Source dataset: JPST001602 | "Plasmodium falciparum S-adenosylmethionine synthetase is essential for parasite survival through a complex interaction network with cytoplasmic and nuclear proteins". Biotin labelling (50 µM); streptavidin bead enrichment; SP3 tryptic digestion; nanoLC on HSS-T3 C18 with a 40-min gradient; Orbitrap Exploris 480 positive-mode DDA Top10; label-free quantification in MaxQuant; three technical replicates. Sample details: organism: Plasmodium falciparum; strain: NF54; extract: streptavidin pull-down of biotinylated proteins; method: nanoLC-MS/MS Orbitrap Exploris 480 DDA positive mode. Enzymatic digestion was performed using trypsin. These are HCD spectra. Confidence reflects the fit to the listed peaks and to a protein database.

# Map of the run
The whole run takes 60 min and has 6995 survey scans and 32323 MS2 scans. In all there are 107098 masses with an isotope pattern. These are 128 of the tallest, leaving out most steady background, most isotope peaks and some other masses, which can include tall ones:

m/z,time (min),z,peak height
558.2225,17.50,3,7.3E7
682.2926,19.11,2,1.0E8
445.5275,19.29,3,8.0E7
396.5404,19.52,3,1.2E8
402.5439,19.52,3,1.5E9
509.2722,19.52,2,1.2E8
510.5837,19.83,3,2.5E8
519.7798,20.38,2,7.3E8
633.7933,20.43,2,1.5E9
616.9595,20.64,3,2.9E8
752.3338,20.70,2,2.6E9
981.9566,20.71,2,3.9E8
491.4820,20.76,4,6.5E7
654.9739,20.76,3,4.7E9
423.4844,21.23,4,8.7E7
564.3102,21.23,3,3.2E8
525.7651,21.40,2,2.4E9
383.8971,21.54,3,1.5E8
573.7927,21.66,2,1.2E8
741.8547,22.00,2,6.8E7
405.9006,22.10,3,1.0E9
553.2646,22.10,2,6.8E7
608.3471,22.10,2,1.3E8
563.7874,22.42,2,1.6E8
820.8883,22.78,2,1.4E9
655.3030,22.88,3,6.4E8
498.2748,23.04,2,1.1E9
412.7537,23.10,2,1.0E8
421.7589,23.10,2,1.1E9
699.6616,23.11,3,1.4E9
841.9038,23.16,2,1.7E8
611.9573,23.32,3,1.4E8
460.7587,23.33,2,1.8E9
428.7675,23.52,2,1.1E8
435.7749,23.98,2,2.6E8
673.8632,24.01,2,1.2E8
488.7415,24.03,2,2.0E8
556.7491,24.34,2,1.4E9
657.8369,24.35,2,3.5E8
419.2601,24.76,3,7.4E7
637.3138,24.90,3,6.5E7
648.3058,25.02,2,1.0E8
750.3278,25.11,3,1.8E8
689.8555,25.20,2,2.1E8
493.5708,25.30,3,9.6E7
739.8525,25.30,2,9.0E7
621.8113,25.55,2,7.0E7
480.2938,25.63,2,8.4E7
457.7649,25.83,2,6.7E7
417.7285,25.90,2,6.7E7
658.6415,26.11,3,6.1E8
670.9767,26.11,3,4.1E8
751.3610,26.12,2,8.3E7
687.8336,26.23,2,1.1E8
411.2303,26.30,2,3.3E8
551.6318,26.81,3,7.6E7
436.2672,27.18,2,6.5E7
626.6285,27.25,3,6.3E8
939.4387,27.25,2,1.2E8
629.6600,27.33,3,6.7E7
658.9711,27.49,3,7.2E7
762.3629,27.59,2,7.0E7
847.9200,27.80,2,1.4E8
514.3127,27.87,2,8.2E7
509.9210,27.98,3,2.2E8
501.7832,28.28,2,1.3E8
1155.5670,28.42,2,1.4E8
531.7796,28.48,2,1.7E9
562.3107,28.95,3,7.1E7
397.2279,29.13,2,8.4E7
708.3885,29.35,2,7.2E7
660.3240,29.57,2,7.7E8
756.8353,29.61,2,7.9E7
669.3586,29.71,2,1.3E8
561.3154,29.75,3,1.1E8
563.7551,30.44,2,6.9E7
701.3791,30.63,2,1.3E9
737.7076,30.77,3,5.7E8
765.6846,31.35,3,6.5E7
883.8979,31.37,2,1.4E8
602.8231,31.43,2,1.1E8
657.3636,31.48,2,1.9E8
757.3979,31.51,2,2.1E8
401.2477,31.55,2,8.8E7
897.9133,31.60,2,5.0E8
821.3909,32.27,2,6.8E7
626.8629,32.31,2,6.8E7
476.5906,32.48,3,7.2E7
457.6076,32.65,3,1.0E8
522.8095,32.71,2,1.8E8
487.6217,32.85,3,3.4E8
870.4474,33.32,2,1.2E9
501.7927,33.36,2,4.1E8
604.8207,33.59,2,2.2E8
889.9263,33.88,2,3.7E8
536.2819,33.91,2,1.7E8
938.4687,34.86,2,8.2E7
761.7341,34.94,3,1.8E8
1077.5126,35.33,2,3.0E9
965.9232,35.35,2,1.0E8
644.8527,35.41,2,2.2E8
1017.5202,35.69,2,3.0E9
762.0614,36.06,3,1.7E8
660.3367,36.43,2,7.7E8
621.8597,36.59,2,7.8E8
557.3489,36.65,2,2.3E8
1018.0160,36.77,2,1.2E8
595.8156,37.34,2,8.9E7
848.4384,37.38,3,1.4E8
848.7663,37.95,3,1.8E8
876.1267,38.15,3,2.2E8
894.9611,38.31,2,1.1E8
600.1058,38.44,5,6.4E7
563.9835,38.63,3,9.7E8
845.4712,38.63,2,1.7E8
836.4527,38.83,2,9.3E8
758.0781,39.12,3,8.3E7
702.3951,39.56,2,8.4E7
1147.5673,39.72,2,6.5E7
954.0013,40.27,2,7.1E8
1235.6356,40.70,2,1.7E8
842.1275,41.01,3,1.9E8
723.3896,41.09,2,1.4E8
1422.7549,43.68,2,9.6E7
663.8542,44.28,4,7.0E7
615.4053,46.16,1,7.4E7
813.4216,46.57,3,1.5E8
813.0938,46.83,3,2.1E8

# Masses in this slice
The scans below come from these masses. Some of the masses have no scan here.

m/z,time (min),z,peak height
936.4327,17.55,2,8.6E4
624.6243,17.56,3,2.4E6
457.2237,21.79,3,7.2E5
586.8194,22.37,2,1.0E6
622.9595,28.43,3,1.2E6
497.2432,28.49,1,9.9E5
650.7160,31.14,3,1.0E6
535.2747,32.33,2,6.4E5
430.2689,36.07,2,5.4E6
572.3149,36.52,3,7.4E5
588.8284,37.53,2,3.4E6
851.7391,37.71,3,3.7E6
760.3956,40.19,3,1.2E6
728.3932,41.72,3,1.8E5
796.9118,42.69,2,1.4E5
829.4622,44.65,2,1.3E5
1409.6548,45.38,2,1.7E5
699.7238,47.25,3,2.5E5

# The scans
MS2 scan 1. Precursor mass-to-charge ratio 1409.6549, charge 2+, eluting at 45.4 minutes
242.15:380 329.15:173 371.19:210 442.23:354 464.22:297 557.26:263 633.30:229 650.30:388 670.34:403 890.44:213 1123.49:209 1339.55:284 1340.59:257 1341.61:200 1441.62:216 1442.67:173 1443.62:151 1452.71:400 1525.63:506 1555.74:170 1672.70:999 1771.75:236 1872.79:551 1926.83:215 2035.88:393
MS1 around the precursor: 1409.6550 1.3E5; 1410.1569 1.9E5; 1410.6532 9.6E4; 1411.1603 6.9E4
Rank 1: LQEALDLYTVFGETDAC[Carbamidomethyl]ELWMGEK (confidence 99%)
Assigned peaks: b2 242.15, int QEA 329.15, b3 371.19, b4 442.23, y4 464.22, y5 650.30, b6 670.34, y9 1123.49, y11 1339.55, y13 1525.63, y14 1672.70, y15 1771.75, y16 1872.79, y17 2035.88

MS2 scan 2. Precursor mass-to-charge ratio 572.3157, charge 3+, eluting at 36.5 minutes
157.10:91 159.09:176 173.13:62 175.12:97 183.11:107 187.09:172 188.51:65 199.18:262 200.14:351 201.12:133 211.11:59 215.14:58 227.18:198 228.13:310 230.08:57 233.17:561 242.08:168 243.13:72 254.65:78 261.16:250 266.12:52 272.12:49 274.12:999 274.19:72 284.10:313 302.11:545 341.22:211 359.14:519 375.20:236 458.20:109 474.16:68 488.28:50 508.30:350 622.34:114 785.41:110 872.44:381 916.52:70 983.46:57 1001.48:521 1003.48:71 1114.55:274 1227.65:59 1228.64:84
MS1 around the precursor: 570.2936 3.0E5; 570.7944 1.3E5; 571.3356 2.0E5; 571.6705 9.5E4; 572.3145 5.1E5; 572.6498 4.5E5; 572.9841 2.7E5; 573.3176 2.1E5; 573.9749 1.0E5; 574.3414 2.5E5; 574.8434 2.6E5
Rank 1: FLNLLIESYNPHVR (confidence 99%)
Assigned peaks: y1 175.12, a2 233.17, y4++ 254.65, b2 261.16, y2 274.19, int LNL 341.22, b3 375.20, b4 488.28, y4 508.30, y5 622.34, y6 785.41, y7 872.44, y8-H2O 983.46, y8 1001.48, y10 1227.65

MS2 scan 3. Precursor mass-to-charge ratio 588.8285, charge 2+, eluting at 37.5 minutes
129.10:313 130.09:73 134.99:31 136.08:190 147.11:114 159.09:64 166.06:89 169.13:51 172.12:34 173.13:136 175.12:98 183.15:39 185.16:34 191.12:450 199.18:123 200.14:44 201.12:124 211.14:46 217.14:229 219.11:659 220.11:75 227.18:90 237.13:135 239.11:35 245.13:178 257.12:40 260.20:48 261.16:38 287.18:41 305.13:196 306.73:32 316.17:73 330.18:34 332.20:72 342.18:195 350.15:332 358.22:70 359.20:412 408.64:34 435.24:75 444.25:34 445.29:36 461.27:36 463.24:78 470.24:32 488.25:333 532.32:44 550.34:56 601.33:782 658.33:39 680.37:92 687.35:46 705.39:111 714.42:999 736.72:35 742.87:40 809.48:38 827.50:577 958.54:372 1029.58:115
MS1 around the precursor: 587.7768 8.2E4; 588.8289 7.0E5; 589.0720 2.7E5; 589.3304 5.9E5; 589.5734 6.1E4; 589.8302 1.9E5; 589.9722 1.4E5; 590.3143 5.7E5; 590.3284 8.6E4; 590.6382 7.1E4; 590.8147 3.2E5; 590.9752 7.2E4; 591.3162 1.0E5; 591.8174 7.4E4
Rank 1: FAMLLLEPSR (confidence 99%)
Assigned peaks: y1 175.12, a2 191.12, int LL-CO 199.18, int ML-CO 217.14, b2 219.11, int LL 227.18, int ML 245.13, int AML 316.17, y3-NH3 342.18, b3 350.15, int MLL 358.22, y3 359.20, a4 435.24, b4 463.24, y4-H2O 470.24, y4 488.25, y5 601.33, y6 714.42, y7 827.50, y8 958.54, y9 1029.58

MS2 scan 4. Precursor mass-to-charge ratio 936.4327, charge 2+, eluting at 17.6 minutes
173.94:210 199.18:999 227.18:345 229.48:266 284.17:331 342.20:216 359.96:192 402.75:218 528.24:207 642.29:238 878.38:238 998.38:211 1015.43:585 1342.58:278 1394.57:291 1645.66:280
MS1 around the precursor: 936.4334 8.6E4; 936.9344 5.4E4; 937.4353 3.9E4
Rank 1: IIDTSNNVNQMNDEHK (confidence 90%)
Assigned peaks: a2 199.18, b2 227.18, y2 284.17, b3 342.20, y4 528.24, y5 642.29, y8 1015.43, y11 1342.58

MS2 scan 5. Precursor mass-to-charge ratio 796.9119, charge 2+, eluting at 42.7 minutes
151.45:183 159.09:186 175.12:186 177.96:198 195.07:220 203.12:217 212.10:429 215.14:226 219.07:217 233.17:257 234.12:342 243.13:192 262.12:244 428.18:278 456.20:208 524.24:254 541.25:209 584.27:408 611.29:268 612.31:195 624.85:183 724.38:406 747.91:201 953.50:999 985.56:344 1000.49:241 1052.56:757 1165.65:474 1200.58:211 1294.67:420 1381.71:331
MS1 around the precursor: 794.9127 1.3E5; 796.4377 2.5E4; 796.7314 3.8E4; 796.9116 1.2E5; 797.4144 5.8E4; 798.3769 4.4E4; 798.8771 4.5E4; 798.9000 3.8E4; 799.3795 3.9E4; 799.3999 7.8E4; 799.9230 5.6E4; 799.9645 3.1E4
Rank 1: NPSEIVTQIFSMAR (confidence 99%)
Assigned peaks: y1 175.12, b2-NH3 195.07, b2 212.10, int EI 243.13, b4 428.18, b5-NH3 524.24, b5 541.25, y5 611.29, y6 724.38, y8 953.50, y9 1052.56, y10 1165.65, y11 1294.67, y12 1381.71

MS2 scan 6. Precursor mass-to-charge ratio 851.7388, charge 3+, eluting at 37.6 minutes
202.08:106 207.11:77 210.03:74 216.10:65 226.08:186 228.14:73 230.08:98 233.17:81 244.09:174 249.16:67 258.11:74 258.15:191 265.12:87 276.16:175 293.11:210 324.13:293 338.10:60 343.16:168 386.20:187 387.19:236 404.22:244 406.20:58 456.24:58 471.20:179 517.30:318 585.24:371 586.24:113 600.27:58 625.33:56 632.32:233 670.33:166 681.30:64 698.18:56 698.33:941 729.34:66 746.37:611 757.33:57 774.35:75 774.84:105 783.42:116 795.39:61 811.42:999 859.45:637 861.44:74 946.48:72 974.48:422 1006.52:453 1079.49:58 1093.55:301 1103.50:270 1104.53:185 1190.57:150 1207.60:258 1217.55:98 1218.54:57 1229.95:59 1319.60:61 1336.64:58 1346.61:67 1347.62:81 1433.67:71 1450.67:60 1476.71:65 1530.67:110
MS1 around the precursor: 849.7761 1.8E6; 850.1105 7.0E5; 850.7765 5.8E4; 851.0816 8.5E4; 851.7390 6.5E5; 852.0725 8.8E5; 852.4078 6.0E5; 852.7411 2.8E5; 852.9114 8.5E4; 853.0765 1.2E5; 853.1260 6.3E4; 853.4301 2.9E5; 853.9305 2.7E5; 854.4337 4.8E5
Rank 1: DAHFNLLYENENSFLNDIQEK (confidence 99%)
Assigned peaks: int NS 202.08, int EN-CO 216.10, int EN-H2O 226.08, int NL 228.14, int ND 230.08, int EN 244.09, y2-H2O 258.15, int YE-CO 265.12, y2 276.16, int YE 293.11, b3 324.13, int LND 343.16, y3-H2O 386.20, y3-NH3 387.19, y3 404.22, b7++ 406.20, int LNDI 456.24, b4 471.20, y4 517.30, b5 585.24, b10-H2O++ 600.27, y5 632.32, a6 670.33, b6-NH3 681.30, b6 698.33, y6-NH3 729.34, y6 746.37, b13++ 774.35, a7 783.42, b7 811.42, y7 859.45, a8 946.48, b8 974.48, y8 1006.52, y9 1093.55, b9 1103.50, y10-NH3 1190.57, y10 1207.60, b10 1217.55, y11-NH3 1319.60, y11 1336.64, b11 1346.61, b11 isotope 1347.62, y12-NH3 1433.67, y12 1450.67, b13-NH3 1530.67

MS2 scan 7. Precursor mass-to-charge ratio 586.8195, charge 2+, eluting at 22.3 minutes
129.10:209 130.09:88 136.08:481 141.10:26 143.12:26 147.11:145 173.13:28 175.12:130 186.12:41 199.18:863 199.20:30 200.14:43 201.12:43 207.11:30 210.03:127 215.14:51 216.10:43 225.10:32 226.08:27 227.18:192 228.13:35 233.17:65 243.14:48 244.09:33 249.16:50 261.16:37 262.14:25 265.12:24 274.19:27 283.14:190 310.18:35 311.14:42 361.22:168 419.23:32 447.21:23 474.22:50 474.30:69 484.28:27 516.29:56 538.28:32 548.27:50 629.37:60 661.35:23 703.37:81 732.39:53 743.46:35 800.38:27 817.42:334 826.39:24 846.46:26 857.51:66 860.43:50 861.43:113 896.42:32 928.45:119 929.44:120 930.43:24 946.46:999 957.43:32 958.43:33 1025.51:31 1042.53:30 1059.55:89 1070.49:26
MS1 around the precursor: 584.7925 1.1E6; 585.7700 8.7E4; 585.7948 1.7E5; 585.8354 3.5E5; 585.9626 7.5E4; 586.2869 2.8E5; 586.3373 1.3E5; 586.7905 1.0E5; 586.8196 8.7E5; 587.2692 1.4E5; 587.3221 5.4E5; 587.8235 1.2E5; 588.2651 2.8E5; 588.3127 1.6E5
Rank 1: LIENDNISVR (confidence 99%)
Assigned peaks: int IS-CO 173.13, y1 175.12, a2 199.18, int NI-CO 200.14, int IS 201.12, int IE-CO 215.14, int EN-CO 216.10, int EN-H2O 226.08, b2 227.18, int NI 228.13, int IE 243.14, int EN 244.09, y2 274.19, y3 361.22, y4 474.30, y6 703.37, y7 817.42, y8-H2O 928.45, y8-H2O isotope 929.44, y8 946.46, y9-NH3 1042.53, y9 1059.55

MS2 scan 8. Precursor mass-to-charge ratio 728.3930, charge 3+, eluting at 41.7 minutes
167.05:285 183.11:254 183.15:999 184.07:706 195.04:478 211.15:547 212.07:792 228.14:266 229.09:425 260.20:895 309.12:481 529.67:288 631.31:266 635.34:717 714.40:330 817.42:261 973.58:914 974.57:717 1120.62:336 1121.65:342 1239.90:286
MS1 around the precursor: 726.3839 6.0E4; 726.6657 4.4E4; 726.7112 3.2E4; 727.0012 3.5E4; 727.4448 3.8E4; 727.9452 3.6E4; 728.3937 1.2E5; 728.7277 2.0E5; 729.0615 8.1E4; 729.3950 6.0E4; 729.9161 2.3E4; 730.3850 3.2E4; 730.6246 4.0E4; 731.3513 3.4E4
Rank 1: NNPILNFSYFPIKPYDIK (confidence 90%)
Assigned peaks: int PI-CO 183.15, int PI 211.15, b2-NH3 212.07, int LN 228.14, b2 229.09, y2 260.20, b3-NH3 309.12, y5 635.34, y8 973.58

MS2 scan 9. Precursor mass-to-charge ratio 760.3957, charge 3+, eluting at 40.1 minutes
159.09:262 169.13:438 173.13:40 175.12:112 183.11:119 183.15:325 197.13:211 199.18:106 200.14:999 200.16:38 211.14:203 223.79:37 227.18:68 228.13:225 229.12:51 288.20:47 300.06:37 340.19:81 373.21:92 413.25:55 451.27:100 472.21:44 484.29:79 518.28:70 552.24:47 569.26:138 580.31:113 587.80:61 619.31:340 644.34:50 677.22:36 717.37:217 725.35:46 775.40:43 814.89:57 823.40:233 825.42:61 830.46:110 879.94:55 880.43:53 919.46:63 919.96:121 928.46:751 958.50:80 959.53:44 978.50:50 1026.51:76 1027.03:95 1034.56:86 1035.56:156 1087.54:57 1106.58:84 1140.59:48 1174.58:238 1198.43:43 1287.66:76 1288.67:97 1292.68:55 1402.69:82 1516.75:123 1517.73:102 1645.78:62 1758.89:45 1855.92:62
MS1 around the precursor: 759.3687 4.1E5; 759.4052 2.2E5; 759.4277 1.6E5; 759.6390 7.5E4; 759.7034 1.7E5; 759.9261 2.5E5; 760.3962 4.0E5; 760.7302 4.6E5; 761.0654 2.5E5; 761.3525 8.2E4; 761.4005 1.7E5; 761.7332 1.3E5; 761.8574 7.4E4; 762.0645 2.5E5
Rank 1: NIPVPLENDLSEQIHEYLR (confidence 99%)
Assigned peaks: int PV-CO 169.13, y1 175.12, int IP-CO 183.15, int PV 197.13, a2 200.14, int IP 211.14, b2 228.13, int DL 229.12, y2 288.20, int PLE 340.19, y3 451.27, int PLEND 569.26, y4 580.31, y9++ 587.80, y10++ 644.34, y5 717.37, y13-NH3++ 814.89, y13++ 823.40, y6 830.46, y14++ 879.94, y15-H2O++ 919.46, y15-NH3++ 919.96, y15++ 928.46, y7 958.50, y17++ 1026.51, y8 1087.54, y9 1174.58, y10 1287.66, y10 isotope 1288.67, y11 1402.69, y12 1516.75, y13 1645.78, y14 1758.89, y15 1855.92
Looks chimeric with: LLWAPIVDSVYNK/2 at m/z 759.43, with b2 227.18, b3 413.25, b4 484.29, y6 725.35, y9 1034.56

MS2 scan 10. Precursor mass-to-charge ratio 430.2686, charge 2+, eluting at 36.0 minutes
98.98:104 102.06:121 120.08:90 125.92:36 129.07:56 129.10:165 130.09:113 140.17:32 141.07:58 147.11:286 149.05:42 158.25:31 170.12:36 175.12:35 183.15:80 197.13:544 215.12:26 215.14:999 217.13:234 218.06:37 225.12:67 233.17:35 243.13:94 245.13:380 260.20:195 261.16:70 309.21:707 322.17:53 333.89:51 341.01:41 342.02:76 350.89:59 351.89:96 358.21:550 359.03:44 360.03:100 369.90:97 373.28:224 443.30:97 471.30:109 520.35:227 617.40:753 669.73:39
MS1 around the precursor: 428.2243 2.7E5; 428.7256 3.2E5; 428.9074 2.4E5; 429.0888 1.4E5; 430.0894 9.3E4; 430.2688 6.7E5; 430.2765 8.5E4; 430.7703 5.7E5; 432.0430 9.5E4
Rank 1: ELPFLLK (confidence 90%)
Assigned peaks: a1 102.06, immonium F 120.08, y1-H2O 129.10, y1-NH3 130.09, y1 147.11, a2 215.14, int PF-CO 217.13, b2-H2O 225.12, int FL-CO 233.17, b2 243.13, int PF 245.13, y2 260.20, int FL 261.16, y5++ 309.21, b3-H2O 322.17, int LPF 358.21, y3 373.28, int LPFL 471.30, y4 520.35, y5 617.40

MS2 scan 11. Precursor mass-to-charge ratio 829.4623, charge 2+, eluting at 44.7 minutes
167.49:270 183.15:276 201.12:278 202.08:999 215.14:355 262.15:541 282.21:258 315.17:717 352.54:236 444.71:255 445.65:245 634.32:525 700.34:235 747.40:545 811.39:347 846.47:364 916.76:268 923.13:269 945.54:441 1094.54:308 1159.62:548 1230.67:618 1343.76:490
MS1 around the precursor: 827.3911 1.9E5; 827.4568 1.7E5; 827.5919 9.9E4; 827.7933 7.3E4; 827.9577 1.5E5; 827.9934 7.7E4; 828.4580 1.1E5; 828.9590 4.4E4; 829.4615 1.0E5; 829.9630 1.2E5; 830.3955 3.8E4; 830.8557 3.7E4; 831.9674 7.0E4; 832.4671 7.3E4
Rank 1: SNILADVVVLGLSDSR (confidence 99%)
Assigned peaks: int LS 201.12, b2 202.08, y2 262.15, b3 315.17, y6 634.32, y7 747.40, y8 846.47, y9 945.54, y12 1230.67, y13 1343.76

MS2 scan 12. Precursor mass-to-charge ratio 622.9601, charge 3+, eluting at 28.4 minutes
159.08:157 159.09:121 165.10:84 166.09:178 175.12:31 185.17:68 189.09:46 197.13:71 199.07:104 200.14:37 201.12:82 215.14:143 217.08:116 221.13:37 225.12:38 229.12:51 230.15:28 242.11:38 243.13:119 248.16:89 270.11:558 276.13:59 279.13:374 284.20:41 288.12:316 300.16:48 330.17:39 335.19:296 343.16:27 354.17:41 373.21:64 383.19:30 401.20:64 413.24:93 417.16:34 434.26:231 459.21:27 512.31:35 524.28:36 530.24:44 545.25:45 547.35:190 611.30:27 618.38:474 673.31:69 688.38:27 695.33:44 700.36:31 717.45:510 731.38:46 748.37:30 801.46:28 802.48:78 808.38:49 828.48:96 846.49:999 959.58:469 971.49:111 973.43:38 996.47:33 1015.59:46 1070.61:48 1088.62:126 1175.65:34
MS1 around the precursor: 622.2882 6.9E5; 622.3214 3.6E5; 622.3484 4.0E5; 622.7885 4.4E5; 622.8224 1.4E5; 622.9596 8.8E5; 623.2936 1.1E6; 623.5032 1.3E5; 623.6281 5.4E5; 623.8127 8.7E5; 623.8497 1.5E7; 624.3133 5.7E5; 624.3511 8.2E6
Rank 1: KIIC[Carbamidomethyl]DTYGGWGAHGGGAF (confidence 65%)
Assigned peaks: immonium W 159.09, y1 166.09, y3-H2O 276.13, y6 545.25, y8 673.31, b6 731.38, y11 973.43

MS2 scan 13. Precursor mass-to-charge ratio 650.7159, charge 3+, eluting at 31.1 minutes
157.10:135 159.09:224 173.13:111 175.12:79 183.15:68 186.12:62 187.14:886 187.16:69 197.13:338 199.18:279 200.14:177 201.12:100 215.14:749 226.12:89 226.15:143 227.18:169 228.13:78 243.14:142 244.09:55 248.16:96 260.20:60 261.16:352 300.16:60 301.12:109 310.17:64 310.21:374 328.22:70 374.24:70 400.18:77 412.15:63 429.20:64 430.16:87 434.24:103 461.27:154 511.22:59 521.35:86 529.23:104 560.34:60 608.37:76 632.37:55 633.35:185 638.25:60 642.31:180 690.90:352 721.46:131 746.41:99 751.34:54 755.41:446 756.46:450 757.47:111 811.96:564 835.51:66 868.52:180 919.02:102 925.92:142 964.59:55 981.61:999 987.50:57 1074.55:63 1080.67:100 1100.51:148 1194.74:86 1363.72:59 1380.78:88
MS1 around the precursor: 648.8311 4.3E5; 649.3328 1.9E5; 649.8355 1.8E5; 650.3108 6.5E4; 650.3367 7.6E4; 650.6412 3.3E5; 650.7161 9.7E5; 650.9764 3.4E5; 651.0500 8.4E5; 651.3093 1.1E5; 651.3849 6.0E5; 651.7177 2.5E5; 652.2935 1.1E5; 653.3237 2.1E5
Rank 1: ITILEGENVPKPVVSINK (confidence 99%)
Assigned peaks: int SI-CO 173.13, a2 187.14, b2-H2O 197.13, int IL-CO 199.18, int IN-CO 200.14, int SI 201.12, b2 215.14, int PK 226.15, int IL 227.18, int IN 228.13, int LE 243.14, y2 261.16, int LEG 300.16, int GEN 301.12, b3-H2O 310.21, b3 328.22, y3 374.24, int GENV 400.18, int EGEN 430.16, y4 461.27, y5 560.34, int PKPVVS 608.37, y13++ 690.90, y14-H2O++ 746.41, y14++ 755.41, y7 756.46, y15++ 811.96, y16++ 868.52, y17++ 919.02, y9-NH3 964.59, y9 981.61, y10 1080.67, y11 1194.74, y13 1380.78

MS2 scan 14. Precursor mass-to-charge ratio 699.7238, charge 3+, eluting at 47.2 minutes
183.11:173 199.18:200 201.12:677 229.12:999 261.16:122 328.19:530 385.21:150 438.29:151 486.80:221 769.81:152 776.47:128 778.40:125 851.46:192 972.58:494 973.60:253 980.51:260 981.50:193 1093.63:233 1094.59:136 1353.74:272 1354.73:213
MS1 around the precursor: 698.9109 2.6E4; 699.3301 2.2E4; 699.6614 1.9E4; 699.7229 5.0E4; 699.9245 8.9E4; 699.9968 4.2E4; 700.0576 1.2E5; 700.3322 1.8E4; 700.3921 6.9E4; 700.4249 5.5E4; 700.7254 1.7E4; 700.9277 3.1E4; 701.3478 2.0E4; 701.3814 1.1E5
Rank 1: IDTSTLLFILENYADLKK (confidence 60%)
Assigned peaks: a2 201.12, b2 229.12, int LF 261.16, y7 851.46, y8 980.51, y11 1353.74

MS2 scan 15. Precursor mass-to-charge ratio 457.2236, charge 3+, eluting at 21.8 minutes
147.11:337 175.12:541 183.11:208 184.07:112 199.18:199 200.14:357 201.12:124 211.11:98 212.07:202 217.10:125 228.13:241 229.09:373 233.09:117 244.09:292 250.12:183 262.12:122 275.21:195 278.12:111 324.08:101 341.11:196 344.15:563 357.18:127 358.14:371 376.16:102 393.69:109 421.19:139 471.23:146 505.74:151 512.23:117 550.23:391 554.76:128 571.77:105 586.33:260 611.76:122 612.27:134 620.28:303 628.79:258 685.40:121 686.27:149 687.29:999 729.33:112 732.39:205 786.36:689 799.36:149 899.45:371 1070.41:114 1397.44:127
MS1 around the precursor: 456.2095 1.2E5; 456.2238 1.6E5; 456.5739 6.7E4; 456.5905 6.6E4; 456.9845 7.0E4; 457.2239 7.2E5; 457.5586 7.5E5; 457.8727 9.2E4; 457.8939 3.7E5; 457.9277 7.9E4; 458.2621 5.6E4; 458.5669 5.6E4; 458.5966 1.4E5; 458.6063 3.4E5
Rank 1: INNELVHEMDR (confidence 99%)
Assigned peaks: y1 175.12, a2 200.14, b2-NH3 211.11, b2 228.13, int NN 229.09, int NE 244.09, y5++ 344.15, int NEL 357.18, int NNE 358.14, y6++ 393.69, y3 421.19, b4 471.23, y8-H2O++ 505.74, y4 550.23, y9++ 571.77, y10-NH3++ 620.28, y10++ 628.79, y5 687.29, y6 786.36, y7 899.45

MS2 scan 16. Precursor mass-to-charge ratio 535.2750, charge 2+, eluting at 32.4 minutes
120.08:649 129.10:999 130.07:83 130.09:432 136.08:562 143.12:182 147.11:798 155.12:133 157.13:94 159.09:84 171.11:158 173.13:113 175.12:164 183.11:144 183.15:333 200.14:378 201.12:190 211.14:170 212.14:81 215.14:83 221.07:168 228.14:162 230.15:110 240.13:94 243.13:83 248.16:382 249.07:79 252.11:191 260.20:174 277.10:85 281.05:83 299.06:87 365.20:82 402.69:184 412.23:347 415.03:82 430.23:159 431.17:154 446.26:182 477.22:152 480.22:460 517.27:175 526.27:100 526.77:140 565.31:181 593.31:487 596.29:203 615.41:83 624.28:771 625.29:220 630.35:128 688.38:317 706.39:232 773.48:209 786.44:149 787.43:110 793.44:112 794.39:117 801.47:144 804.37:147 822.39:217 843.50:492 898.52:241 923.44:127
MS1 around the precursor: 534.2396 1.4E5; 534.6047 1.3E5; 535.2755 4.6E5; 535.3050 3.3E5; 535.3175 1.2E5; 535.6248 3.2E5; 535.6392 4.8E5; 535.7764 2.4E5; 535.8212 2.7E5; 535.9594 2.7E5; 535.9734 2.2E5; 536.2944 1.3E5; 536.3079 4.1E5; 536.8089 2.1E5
Rank 1: no peptide assigned
Seems to contain ions of: HNIDLLPIYIHGAK/3 at m/z 535.31, with y1 147.11, b2 252.11, b3 365.20, y4 412.23, b4 480.22, b5 593.31, y6 688.38, b6 706.39, y7 801.47

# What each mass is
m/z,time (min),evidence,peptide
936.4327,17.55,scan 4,IIDTSNNVNQMNDEHK
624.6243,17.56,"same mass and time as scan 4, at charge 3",IIDTSNNVNQMNDEHK
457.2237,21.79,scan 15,INNELVHEMDR
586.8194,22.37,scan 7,LIENDNISVR
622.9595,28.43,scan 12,KIIC[Carbamidomethyl]DTYGGWGAHGGGAF (uncertain)
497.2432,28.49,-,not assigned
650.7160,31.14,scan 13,ITILEGENVPKPVVSINK
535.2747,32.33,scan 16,not assigned
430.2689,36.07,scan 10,ELPFLLK
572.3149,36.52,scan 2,FLNLLIESYNPHVR
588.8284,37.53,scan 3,FAMLLLEPSR
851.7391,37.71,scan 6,DAHFNLLYENENSFLNDIQEK
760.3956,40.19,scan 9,NIPVPLENDLSEQIHEYLR
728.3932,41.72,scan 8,NNPILNFSYFPIKPYDIK
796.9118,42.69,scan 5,NPSEIVTQIFSMAR
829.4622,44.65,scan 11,SNILADVVVLGLSDSR
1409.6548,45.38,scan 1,LQEALDLYTVFGETDAC[Carbamidomethyl]ELWMGEK
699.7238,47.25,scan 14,IDTSTLLFILENYADLKK (uncertain)